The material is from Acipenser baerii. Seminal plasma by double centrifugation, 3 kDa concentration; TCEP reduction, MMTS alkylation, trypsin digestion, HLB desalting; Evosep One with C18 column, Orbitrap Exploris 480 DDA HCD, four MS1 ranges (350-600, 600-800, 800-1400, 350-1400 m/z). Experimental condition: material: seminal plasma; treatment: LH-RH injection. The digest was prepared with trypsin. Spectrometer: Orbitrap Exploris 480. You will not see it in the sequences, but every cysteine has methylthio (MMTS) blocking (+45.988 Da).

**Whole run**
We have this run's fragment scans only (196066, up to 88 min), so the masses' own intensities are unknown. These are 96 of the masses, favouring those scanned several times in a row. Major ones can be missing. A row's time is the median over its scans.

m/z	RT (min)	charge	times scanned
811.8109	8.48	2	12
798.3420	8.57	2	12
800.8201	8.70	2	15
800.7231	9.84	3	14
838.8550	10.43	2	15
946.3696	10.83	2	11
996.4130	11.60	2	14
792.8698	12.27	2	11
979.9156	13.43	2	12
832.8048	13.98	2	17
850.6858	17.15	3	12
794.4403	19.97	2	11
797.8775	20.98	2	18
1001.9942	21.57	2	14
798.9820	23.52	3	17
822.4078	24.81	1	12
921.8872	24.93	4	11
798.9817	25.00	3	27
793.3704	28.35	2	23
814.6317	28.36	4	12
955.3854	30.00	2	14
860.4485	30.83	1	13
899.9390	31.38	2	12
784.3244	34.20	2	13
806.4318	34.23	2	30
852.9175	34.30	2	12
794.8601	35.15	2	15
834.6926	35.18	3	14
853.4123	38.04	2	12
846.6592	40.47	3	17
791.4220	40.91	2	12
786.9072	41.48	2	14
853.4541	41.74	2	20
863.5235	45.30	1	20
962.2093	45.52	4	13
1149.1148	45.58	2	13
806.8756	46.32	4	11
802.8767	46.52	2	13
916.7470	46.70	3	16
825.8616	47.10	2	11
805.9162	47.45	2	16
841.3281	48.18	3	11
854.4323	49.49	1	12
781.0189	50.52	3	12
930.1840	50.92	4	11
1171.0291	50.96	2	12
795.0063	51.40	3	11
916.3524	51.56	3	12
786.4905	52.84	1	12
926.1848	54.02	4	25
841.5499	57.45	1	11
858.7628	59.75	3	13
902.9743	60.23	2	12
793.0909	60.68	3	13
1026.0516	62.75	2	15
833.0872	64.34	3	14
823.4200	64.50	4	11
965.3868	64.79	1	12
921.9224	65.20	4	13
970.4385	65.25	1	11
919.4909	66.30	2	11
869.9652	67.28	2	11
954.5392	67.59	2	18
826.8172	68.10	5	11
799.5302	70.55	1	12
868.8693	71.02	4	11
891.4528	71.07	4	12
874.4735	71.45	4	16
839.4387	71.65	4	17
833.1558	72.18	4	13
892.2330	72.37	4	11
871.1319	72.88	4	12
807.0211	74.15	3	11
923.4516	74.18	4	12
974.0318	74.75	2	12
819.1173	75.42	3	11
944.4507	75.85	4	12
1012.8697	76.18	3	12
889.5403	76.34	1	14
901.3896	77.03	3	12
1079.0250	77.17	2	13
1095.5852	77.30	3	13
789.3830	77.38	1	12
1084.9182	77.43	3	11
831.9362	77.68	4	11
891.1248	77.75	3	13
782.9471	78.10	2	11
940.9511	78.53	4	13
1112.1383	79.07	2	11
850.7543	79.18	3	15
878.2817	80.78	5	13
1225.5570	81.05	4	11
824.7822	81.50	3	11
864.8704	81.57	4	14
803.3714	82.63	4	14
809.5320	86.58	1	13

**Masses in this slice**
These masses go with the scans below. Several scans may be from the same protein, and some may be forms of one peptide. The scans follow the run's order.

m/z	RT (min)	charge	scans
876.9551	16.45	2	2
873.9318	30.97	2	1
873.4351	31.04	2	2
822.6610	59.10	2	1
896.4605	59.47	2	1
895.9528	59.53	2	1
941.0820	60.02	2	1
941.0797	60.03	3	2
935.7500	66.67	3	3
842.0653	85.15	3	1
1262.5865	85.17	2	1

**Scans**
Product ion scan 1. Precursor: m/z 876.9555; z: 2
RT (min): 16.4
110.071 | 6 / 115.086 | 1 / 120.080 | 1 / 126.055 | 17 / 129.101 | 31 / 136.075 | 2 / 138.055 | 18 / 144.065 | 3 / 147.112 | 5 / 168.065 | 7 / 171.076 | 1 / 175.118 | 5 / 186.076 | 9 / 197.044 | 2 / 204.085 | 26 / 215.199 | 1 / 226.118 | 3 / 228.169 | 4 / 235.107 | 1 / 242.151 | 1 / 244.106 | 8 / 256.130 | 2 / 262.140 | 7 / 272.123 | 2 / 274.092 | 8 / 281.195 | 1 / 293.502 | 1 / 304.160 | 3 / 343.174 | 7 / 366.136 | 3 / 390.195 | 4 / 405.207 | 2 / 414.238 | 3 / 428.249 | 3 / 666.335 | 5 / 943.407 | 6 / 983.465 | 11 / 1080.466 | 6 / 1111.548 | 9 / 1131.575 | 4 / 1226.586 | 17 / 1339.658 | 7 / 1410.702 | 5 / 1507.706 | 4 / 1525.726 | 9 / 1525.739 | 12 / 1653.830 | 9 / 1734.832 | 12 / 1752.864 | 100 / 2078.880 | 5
What each peak is: {"y1 +K": 147.11, "y2 +D": 262.14, "y3 +Q": 390.20, "y5 +YL": 666.34, "y8 +STE": 983.47, "y9 +K": 1111.55, "y10 +D": 1226.59, "y11 +I": 1339.66, "y12 +A": 1410.70, "y13 +D": 1525.74, "y14 +K": 1653.83, "b2 +VK": 228.17, "b4 +DA": 414.24, "y1-18": 129.10, "y13-18": 1507.71, "int. KDAI": 428.25, "imm Y": 136.08}
Peptide call: VKDAIDKSTEYLQDK
Conf.: confident, 99%
From: Complement C4-like (C4, A0AAD8FQF5, Acipenser oxyrinchus)

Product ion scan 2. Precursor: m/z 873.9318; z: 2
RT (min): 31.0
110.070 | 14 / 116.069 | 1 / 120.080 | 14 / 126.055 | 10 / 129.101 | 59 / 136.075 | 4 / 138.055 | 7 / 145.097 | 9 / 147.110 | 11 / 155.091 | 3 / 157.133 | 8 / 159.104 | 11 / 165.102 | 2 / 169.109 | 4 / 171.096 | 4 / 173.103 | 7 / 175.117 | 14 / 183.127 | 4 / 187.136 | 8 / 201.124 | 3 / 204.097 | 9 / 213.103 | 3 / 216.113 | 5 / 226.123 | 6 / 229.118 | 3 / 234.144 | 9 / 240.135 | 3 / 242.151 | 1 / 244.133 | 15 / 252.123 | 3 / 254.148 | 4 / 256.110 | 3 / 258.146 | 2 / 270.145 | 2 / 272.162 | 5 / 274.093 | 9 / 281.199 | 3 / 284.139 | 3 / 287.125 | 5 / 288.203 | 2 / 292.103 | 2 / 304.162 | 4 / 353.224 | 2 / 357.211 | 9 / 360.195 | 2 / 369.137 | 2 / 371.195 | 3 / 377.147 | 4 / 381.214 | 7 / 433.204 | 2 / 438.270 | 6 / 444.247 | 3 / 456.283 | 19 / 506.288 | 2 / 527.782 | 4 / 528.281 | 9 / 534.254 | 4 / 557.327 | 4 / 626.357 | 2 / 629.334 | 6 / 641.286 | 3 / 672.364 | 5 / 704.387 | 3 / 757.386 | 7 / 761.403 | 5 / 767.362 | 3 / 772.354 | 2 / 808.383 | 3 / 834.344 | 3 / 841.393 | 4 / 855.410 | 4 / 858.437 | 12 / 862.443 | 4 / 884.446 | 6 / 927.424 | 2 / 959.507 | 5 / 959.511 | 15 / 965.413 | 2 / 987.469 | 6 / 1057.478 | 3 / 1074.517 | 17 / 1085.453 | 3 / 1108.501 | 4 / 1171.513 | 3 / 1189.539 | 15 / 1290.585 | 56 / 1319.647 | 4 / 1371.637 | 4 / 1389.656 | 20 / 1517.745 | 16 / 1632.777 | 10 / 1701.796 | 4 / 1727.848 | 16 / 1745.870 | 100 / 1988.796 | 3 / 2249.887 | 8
What each peak is: {"y1 +K": 147.11, "y2 +S": 234.14, "y3 +F": 381.21, "y4 +F": 528.28, "y5 +T": 629.33, "y7 +GA": 757.39, "y8 +T": 858.44, "y9 +E": 987.47, "y10 +S": 1074.52, "y11 +D": 1189.54, "y12 +T": 1290.59, "y13 +V": 1389.66, "y14 +K": 1517.75, "y15 +D": 1632.78, "b2 +ID": 229.12, "b3 +K": 357.21, "b4 +V": 456.28, "b5 +T": 557.33, "b6 +D": 672.36, "y1-18": 129.10, "y10-17": 1057.48, "y11-18": 1171.51, "y13-18": 1371.64, "y15-17^2": 808.38, "b4-18": 438.27, "a2": 201.12, "prec": 1745.87, "int. DKVT": 444.25, "imm F": 120.08}
Peptide call: IDKVTDSETGATFFSK with an M+1 precursor
Conf.: confident, 99%
From: Dickkopf-related protein 3 (EOD39_3557, A0A444UMK4, Acipenser ruthenus)

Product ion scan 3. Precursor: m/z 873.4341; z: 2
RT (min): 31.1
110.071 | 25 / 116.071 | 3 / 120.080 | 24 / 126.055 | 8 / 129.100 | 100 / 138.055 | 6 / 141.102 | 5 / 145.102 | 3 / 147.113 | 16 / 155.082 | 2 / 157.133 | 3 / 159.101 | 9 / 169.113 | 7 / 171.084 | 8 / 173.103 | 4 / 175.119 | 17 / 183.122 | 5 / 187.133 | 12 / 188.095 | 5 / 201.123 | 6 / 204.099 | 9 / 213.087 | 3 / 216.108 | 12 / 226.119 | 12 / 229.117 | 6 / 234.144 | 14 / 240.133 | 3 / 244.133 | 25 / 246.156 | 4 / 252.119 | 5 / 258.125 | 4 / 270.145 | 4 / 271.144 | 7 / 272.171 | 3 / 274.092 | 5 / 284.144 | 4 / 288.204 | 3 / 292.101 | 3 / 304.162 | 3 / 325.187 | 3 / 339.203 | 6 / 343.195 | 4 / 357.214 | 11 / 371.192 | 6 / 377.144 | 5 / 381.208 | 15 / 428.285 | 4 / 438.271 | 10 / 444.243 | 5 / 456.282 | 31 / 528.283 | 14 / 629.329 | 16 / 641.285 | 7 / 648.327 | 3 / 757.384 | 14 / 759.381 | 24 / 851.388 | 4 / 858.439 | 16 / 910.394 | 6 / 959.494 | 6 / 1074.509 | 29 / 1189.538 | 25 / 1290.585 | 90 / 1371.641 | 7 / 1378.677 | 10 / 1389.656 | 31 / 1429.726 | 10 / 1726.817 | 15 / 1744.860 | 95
What each peak is: {"y1 +K": 147.11, "y2 +S": 234.14, "y4 +FF": 528.28, "y5 +T": 629.33, "y7 +GA": 757.38, "y8 +T": 858.44, "y10 +SE": 1074.51, "y11 +D": 1189.54, "y12 +T": 1290.59, "y13 +V": 1389.66, "b2 +ID": 229.12, "b3 +K": 357.21, "b4 +V": 456.28, "b7 +TDS": 759.38, "y13-18": 1371.64, "b3-18": 339.20, "b4-18": 438.27, "a2": 201.12, "a4": 428.29, "int. DKV": 343.20, "int. DKVT": 444.24, "imm F": 120.08}
Peptide call: IDKVTDSETGATFFSK
Conf.: confident, 99%
From: Dickkopf-related protein 3 (EOD39_3557, A0A444UMK4, Acipenser ruthenus)

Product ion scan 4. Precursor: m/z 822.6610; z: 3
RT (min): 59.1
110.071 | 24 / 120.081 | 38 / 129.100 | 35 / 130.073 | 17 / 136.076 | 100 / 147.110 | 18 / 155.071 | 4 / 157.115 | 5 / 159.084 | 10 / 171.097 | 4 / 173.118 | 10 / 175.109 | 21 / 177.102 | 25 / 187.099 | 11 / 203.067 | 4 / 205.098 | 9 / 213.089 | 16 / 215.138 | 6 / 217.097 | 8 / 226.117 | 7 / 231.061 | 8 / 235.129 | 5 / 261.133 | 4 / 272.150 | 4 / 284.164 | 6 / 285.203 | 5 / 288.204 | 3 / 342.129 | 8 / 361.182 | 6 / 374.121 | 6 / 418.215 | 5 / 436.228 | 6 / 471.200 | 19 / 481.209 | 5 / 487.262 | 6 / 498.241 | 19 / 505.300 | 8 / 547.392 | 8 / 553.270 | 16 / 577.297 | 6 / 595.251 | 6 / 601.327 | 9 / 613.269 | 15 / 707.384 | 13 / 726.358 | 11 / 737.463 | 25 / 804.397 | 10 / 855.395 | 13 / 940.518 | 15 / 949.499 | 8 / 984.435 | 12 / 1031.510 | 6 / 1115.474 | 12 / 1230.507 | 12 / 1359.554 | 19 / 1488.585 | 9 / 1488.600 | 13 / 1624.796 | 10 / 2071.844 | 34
What each peak is: {"y3 +GER": 361.18, "y4 +H": 498.24, "y5 +D": 613.27, "y6 +I": 726.36, "y7 +E": 855.40, "y8 +E": 984.44, "y9 +M": 1115.47, "y10 +D": 1230.51, "y11 +E": 1359.55, "y12 +E": 1488.59, "y17": 2071.84, "b2 +DD": 231.06, "y4-17": 481.21, "y5-18": 595.25, "a2": 203.07, "int. PDE": 342.13, "int. DEE": 374.12, "imm H": 110.07, "imm Y": 136.08}
Peptide call: DDYPDEELEEDMEEIDHGER with an M+1 precursor
Conf.: confident, 99%
From: Calcium-transporting ATPase (EOD39_7862, A0A662YZ04, Acipenser ruthenus)

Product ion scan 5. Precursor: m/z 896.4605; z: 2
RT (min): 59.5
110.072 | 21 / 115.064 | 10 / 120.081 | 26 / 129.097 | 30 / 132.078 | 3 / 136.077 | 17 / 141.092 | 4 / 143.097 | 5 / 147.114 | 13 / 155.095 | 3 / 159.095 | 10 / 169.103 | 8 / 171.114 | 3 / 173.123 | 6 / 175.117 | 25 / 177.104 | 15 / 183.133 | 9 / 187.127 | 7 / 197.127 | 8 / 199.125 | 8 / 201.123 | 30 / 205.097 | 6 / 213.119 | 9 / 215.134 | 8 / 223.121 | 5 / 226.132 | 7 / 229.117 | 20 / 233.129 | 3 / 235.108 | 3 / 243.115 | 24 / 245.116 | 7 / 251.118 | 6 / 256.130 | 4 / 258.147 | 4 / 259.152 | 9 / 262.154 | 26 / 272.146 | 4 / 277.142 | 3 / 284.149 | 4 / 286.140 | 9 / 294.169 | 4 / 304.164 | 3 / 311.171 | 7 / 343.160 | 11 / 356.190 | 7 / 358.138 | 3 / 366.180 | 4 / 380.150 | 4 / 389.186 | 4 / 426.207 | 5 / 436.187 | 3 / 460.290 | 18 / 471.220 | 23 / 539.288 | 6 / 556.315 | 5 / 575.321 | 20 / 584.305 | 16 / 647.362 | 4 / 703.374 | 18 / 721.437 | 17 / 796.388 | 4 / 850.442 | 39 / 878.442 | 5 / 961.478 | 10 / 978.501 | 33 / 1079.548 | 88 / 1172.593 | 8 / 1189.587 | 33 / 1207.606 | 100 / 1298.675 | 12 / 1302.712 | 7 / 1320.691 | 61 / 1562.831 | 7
What each peak is: {"y1 +R": 175.12, "y2 +S": 262.15, "y4 +VV": 460.29, "y5 +D": 575.32, "y6 +Q": 703.37, "y7 +F": 850.44, "y8 +Q": 978.50, "y9 +T": 1079.55, "y10 +Q": 1207.61, "y11 +I": 1320.69, "b2 +DL": 229.12, "b3 +G": 286.14, "b4 +G": 343.16, "b5 +Q": 471.22, "b6 +I": 584.31, "y8-17": 961.48, "y10-18": 1189.59, "b8-17": 796.39, "a2": 201.12, "a3": 258.15, "int. LG": 171.11, "int. LGGQ": 356.19, "imm F": 120.08}
Peptide call: DLGGQIQTQFQDVVSR with an M+1 precursor
Conf.: confident, 99%
From: Small integral membrane protein 22 (AOXY_G15504, A0AAD8D899, Acipenser oxyrinchus)

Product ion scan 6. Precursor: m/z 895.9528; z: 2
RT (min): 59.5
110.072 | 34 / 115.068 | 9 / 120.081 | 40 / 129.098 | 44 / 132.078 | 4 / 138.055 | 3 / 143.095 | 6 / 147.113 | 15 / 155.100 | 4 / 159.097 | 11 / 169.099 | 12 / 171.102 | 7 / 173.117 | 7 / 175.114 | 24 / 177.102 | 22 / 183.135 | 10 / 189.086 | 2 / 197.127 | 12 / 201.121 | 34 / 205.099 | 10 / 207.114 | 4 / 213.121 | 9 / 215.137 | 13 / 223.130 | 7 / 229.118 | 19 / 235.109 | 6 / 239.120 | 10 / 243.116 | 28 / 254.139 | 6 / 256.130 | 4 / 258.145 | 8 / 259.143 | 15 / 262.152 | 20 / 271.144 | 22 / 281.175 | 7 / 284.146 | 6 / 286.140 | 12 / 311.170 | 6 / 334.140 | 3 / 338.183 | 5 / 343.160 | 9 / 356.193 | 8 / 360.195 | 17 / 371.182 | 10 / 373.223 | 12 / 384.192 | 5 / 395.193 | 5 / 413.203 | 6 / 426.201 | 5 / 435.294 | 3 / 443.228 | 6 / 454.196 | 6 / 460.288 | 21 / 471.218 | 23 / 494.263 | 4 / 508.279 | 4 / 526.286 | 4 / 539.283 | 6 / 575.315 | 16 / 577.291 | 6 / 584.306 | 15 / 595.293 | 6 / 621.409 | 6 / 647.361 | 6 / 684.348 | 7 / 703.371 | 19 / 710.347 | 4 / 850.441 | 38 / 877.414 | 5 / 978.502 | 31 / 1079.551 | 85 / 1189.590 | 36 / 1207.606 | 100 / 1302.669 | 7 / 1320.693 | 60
What each peak is: {"y2 +SR": 262.15, "y4 +VV": 460.29, "y5 +D": 575.32, "y6 +Q": 703.37, "y7 +F": 850.44, "y8 +Q": 978.50, "y9 +T": 1079.55, "y10 +Q": 1207.61, "y11 +I": 1320.69, "b2 +DL": 229.12, "b3 +G": 286.14, "b4 +G": 343.16, "b5 +Q": 471.22, "b6 +I": 584.31, "y10-18": 1189.59, "y11-18": 1302.67, "b5-17": 454.20, "a2": 201.12, "a3": 258.15, "a5": 443.23, "int. LGGQ": 356.19, "imm F": 120.08}
Peptide call: DLGGQIQTQFQDVVSR
Conf.: confident, 99%
From: Small integral membrane protein 22 (AOXY_G15504, A0AAD8D899, Acipenser oxyrinchus)

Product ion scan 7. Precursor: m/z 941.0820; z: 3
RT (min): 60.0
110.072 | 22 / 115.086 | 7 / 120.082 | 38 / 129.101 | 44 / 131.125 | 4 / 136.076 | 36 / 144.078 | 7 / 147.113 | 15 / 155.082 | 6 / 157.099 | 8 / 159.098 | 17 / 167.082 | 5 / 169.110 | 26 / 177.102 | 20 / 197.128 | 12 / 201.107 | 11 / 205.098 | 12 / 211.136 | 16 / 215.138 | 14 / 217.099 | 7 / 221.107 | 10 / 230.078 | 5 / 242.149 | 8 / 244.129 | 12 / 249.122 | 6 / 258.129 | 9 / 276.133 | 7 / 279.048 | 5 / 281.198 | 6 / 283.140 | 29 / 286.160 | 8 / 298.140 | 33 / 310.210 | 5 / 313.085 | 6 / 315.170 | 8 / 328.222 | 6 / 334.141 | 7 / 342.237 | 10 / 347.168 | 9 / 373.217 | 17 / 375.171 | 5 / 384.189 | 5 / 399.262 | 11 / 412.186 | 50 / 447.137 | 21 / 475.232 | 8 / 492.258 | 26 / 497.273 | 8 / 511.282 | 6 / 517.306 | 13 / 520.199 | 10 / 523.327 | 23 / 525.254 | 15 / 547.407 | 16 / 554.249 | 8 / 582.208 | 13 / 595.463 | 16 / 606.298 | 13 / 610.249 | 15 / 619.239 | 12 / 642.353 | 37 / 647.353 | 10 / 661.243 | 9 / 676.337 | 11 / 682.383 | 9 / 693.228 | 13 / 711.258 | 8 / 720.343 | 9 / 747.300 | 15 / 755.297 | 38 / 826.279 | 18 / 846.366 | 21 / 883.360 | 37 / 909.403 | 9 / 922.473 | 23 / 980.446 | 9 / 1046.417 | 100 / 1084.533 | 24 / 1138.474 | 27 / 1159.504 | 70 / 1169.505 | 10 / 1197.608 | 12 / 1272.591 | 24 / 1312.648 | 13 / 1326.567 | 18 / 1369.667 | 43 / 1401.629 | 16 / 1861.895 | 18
What each peak is: {"y4": 492.26, "y5 +N": 606.30, "y6 +C": 755.30, "y7 +Q": 883.36, "y8 +Y": 1046.42, "y9 +I": 1159.50, "y10 +I": 1272.59, "y11 +E": 1401.63, "b5": 619.24, "b6 +Q": 747.30, "b7 +V": 846.37, "b9 +YE": 1138.47, "y4-17": 475.23, "a3": 315.17, "int. PGQ": 283.14, "int. M(ox)QV": 375.17, "int. EPGQ": 412.19, "imm Y": 136.08}
Peptide call: VQDEM(ox)QVYEPGQEIIYQCNPGYR
Conf.: confident, 99%
From: Centrosomal protein of 112 kDa (EOD39_3369, A0A444UNP3, Acipenser ruthenus)
Another precursor seems to contribute: LITAIGDIVNNDPVVGDR (2+, m/z 941.01): b3 328.22, y3 347.17, b4 399.26, y6 642.35, y10 1084.53, y12 1312.65, y13 1369.67

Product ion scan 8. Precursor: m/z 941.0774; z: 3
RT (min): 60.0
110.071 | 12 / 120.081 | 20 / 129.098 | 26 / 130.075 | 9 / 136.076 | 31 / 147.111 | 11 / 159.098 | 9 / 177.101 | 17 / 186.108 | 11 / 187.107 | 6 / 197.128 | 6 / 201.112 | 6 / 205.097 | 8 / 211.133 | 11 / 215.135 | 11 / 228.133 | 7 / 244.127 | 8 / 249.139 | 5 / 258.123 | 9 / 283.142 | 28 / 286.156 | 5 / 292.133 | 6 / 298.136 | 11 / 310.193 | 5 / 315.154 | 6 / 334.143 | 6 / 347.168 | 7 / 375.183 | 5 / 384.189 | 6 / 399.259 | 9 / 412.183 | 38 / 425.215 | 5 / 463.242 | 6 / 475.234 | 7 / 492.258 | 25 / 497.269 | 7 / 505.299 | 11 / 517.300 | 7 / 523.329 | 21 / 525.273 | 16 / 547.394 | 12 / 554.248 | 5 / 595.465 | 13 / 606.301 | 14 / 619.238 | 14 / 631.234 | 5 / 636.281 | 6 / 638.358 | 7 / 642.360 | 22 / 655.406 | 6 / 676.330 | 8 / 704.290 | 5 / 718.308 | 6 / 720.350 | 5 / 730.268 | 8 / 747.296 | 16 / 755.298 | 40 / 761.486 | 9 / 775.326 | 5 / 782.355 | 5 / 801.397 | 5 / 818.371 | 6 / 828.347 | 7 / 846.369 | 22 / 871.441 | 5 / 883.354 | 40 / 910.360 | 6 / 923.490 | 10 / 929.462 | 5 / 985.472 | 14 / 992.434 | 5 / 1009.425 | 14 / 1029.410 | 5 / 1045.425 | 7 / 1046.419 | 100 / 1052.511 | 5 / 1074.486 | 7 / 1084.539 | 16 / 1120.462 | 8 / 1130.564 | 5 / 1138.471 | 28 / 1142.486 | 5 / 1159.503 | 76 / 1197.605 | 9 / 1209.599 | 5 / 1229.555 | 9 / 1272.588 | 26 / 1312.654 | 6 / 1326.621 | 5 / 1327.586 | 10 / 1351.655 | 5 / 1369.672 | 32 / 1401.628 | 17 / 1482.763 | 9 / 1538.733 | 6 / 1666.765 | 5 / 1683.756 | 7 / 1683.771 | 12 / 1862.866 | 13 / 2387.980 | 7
Same precursor as scan 7 and at about the same time. The peaks in common include that scan's y4, y5, y6, y7, y8, y9, y10 and y11.
What each peak is: {"y4": 492.26, "y5 +N": 606.30, "y6 +C": 755.30, "y7 +Q": 883.35, "y8 +Y": 1046.42, "y9 +I": 1159.50, "y10 +I": 1272.59, "y11 +E": 1401.63, "y14 +PGQ": 1683.76, "b2 +VQ": 228.13, "b5 +DEM(ox)": 619.24, "b6 +Q": 747.30, "b7 +V": 846.37, "b8 +Y": 1009.43, "b9 +E": 1138.47, "y4-17": 475.23, "y9-17": 1142.49, "b6-17": 730.27, "b7-18": 828.35, "b9-18": 1120.46, "a7": 818.37, "int. PGQ": 283.14, "int. EPGQ": 412.18, "imm Y": 136.08}
Peptide call: VQDEM(ox)QVYEPGQEIIYQCNPGYR
Conf.: confident, 99%
From: Centrosomal protein of 112 kDa (EOD39_3369, A0A444UNP3, Acipenser ruthenus)
Another precursor seems to contribute: LITAIGDIVNNDPVVGDR (2+, m/z 941.01): y3 347.17, b4 399.26, y6 642.36, y9 985.47, y10 1084.54, y12 1312.65, y13 1369.67, y14 1482.76

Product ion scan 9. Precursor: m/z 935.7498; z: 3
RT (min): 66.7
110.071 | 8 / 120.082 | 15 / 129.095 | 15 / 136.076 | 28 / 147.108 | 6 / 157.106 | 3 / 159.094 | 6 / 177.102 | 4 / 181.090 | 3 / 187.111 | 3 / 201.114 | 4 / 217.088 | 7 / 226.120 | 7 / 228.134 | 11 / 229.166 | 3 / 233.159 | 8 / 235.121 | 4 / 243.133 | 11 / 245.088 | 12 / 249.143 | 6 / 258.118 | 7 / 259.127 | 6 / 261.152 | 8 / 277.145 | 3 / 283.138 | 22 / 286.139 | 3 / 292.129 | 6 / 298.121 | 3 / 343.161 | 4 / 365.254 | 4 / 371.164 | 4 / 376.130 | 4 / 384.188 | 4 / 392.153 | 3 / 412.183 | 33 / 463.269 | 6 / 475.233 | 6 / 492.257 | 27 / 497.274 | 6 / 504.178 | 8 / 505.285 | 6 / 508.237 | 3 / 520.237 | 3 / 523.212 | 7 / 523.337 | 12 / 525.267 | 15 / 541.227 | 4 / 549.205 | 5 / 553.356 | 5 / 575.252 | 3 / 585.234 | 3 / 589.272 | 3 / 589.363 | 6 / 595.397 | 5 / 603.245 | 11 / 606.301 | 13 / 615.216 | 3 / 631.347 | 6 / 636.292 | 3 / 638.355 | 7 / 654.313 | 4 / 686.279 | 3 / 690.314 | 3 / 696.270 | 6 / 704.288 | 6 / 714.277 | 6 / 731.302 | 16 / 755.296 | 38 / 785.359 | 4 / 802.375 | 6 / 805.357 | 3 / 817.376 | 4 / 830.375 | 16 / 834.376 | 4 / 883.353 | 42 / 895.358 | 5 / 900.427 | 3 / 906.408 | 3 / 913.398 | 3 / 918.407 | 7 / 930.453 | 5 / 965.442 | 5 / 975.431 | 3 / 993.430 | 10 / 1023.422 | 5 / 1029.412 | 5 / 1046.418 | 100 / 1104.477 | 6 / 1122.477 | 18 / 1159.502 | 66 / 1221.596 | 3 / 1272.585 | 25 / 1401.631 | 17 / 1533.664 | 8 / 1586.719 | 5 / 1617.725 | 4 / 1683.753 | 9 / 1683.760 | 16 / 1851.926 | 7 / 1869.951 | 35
Against scan 8, this peptide measures about 15.98 Da lighter. Recurring here: that scan's y5, y6, y7, y8, y9, y10, y11 and y14. Shifted by that mass: that scan's b5 to 603.25, b6 to 731.30, b7 to 830.38, b8 to 993.43, b9 to 1122.48.
What each peak is: {"y4": 492.26, "y5 +N": 606.30, "y6 +C": 755.30, "y7 +Q": 883.35, "y8 +Y": 1046.42, "y9 +I": 1159.50, "y10 +I": 1272.59, "y11 +E": 1401.63, "y13 +GQ": 1586.72, "y14 +P": 1683.76, "b2 +VQ": 228.13, "b3 +D": 343.16, "b5 +EM": 603.25, "b6 +Q": 731.30, "b7 +V": 830.38, "b8 +Y": 993.43, "b9 +E": 1122.48, "b13": 1533.66, "y4-17": 475.23, "y5-17": 589.27, "b5-18": 585.23, "b6-17": 714.28, "b8-18": 975.43, "b9-18": 1104.48, "a5": 575.25, "a7": 802.38, "a8": 965.44, "int. EI": 243.13, "int. PGQ": 283.14, "int. YQ": 292.13, "int. EPGQ": 412.18, "int. QDEM": 504.18, "int. QVYE": 520.24, "int. PGQEI": 525.27, "int. PGQEII": 638.36, "imm Y": 136.08}
Peptide call: VQDEMQVYEPGQEIIYQCNPGYR
Conf.: confident, 99%
From: Centrosomal protein of 112 kDa (EOD39_3369, A0A444UNP3, Acipenser ruthenus)

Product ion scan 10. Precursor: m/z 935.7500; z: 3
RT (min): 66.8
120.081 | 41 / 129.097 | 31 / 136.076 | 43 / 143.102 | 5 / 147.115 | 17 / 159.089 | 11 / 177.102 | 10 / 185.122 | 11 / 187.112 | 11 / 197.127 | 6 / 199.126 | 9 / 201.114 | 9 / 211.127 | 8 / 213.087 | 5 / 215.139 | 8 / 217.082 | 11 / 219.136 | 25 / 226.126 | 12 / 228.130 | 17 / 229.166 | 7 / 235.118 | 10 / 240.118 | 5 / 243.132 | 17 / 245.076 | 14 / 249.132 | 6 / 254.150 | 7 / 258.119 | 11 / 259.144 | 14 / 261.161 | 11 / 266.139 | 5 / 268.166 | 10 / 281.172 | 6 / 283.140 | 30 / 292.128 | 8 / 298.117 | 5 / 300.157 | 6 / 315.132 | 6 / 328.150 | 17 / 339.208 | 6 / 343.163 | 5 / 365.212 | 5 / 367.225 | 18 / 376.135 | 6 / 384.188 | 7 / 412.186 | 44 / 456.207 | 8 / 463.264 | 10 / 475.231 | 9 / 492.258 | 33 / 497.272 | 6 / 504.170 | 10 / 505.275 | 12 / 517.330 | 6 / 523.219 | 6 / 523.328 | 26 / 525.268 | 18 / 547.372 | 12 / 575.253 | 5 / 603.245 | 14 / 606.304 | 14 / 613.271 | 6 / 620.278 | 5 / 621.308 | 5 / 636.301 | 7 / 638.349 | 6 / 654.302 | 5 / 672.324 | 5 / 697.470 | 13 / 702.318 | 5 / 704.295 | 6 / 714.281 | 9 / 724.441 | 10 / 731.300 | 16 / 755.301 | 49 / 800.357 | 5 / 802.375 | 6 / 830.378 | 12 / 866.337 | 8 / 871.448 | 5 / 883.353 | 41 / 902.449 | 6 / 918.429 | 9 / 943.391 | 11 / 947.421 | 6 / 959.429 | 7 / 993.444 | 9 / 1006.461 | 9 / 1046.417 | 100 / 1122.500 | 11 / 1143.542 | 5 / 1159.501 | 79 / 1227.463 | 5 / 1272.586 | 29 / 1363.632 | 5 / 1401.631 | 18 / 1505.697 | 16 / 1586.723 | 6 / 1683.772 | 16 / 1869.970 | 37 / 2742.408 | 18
The same precursor as scan 9 and at about the same time. Recurring here: scan 9's y6, y7, y8, y9, y10, y11, y13 and y14.
What each peak is: {"y4": 492.26, "y5 +N": 606.30, "y6 +C": 755.30, "y7 +Q": 883.35, "y8 +Y": 1046.42, "y9 +I": 1159.50, "y10 +I": 1272.59, "y11 +E": 1401.63, "y13 +GQ": 1586.72, "y14 +P": 1683.77, "b3 +VQD": 343.16, "b5 +EM": 603.25, "b6 +Q": 731.30, "b7 +V": 830.38, "b8 +Y": 993.44, "y4-17": 475.23, "y7-17": 866.34, "b6-17": 714.28, "a5": 575.25, "a7": 802.38, "int. PGQ": 283.14, "int. GQE": 315.13, "int. EPGQ": 412.19, "int. PGQEI": 525.27, "int. PGQEII": 638.35, "imm Y": 136.08}
Peptide call: VQDEMQVYEPGQEIIYQCNPGYR
Conf.: confident, 99%
From: Centrosomal protein of 112 kDa (EOD39_3369, A0A444UNP3, Acipenser ruthenus)

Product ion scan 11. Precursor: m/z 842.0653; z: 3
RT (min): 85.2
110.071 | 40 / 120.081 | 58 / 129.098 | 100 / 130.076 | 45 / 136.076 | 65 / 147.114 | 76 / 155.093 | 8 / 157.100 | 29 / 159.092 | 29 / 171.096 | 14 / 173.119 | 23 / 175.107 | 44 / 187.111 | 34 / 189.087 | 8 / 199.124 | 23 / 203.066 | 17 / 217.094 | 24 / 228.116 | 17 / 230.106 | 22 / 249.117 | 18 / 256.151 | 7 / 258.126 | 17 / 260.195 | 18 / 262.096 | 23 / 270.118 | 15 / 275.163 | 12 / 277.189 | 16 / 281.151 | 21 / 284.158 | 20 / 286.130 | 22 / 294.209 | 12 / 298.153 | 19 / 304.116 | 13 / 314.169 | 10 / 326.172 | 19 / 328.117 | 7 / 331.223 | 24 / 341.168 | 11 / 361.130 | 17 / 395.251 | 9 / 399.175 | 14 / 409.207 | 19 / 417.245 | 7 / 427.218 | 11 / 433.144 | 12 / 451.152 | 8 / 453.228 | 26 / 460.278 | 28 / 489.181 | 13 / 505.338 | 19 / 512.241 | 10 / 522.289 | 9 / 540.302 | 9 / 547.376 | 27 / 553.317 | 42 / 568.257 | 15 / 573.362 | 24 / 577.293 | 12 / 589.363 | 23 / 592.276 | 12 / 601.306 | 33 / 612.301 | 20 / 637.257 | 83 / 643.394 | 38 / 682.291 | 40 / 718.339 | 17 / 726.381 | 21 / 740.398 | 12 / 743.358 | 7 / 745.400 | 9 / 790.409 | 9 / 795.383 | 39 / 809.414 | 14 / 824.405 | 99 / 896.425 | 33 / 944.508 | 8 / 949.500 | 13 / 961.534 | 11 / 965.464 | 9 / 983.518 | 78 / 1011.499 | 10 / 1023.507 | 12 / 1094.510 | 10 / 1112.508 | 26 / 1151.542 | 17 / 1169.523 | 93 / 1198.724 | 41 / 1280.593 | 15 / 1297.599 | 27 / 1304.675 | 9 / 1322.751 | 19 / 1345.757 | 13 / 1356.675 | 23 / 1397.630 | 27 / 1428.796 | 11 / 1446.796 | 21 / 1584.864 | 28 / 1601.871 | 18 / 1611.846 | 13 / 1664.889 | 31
What each peak is: {"y3 +MFR": 453.23, "y4 +D": 568.26, "y5 +N": 682.29, "y6 +L": 795.38, "y7 +T": 896.43, "y9 +ES": 1112.51, "y10 +G": 1169.52, "y11 +Q": 1297.60, "b5": 512.24, "b7 +TL": 726.38, "y8-18": 965.46, "y9-18": 1094.51, "imm F": 120.08}
Peptide call: ADPDITLAESLTQGESTLNDMFR
Conf.: probable, 90%
From: Dickkopf-related protein 3 (EOD39_3557, A0A444UMK4, Acipenser ruthenus)

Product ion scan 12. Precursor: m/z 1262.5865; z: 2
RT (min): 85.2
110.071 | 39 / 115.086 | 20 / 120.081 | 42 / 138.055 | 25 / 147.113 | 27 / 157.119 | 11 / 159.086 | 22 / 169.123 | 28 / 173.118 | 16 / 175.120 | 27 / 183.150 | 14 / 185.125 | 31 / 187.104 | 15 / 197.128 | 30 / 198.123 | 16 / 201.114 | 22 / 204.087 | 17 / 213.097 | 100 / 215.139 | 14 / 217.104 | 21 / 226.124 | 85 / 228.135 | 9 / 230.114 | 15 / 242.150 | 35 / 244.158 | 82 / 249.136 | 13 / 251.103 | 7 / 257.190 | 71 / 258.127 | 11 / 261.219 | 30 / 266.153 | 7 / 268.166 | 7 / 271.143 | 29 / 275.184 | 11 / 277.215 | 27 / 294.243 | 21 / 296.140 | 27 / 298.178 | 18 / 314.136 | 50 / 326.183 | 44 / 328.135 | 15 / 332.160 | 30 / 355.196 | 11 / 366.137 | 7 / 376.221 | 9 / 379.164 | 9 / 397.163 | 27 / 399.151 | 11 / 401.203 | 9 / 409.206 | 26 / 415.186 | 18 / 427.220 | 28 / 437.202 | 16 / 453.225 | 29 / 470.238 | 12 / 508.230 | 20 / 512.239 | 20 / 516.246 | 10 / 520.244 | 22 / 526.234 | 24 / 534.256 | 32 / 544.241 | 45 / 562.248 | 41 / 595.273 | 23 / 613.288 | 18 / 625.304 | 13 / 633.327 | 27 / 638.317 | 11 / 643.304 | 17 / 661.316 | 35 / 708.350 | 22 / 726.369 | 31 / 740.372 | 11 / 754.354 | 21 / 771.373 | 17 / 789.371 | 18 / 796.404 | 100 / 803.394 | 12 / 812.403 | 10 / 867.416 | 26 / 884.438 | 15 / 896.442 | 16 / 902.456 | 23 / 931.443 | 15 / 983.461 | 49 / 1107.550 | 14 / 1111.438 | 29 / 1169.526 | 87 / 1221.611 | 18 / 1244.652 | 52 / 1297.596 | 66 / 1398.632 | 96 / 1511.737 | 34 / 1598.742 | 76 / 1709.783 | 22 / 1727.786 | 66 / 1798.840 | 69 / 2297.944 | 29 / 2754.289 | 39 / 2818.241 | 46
Same neutral mass as scan 11, in a different charge state and at about the same time. The peaks in common include scan 11's b5, b7, y3, y7, y10 and y11.
What each peak is: {"y1 +R": 175.12, "y3 +MF": 453.23, "y7": 896.44, "y8 +S": 983.46, "y10 +GE": 1169.53, "y11 +Q": 1297.60, "y12 +T": 1398.63, "y13 +L": 1511.74, "y14 +S": 1598.74, "y15 +E": 1727.79, "y16 +A": 1798.84, "b4": 399.15, "b5 +I": 512.24, "b6 +T": 613.29, "b7 +L": 726.37, "y15-18": 1709.78, "b6-18": 595.27, "b7-18": 708.35, "int. LAES": 401.20, "int. PDIT": 427.22, "imm F": 120.08}
Peptide call: ADPDITLAESLTQGESTLNDMFR
Conf.: confident, 99%
From: Dickkopf-related protein 3 (EOD39_3557, A0A444UMK4, Acipenser ruthenus)

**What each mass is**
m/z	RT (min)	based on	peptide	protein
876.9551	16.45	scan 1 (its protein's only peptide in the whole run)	VKDAIDKSTEYLQDK	Complement C4-like (A0AAD8FQF5) (rests on one peptide)
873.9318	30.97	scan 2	IDKVTDSETGATFFSK with an M+1 precursor	Dickkopf-related protein 3 (A0A444UMK4)
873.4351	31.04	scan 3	IDKVTDSETGATFFSK	Dickkopf-related protein 3 (A0A444UMK4)
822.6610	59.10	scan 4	DDYPDEELEEDMEEIDHGER with an M+1 precursor	Calcium-transporting ATPase (A0A662YZ04)
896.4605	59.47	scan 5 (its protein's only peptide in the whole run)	DLGGQIQTQFQDVVSR with an M+1 precursor	Small integral membrane protein 22 (A0AAD8D899) (rests on one peptide)
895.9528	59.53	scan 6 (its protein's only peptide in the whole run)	DLGGQIQTQFQDVVSR	Small integral membrane protein 22 (A0AAD8D899) (rests on one peptide)
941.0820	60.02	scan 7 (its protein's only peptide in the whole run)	VQDEM(ox)QVYEPGQEIIYQCNPGYR	Centrosomal protein of 112 kDa (A0A444UNP3) (rests on one peptide)
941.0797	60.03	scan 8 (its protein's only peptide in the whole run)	VQDEM(ox)QVYEPGQEIIYQCNPGYR	Centrosomal protein of 112 kDa (A0A444UNP3) (rests on one peptide)
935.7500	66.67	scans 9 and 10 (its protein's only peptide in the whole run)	VQDEMQVYEPGQEIIYQCNPGYR	Centrosomal protein of 112 kDa (A0A444UNP3) (rests on one peptide)
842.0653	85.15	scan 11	ADPDITLAESLTQGESTLNDMFR	Dickkopf-related protein 3 (A0A444UMK4)
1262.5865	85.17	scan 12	ADPDITLAESLTQGESTLNDMFR	Dickkopf-related protein 3 (A0A444UMK4)

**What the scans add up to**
- Scans 2, 3, 11 and 12: 2 peptides of Dickkopf-related protein 3 (EOD39_3557, A0A444UMK4, Acipenser ruthenus). These scans cover residues 28-50 and 106-121 of its 273 residues.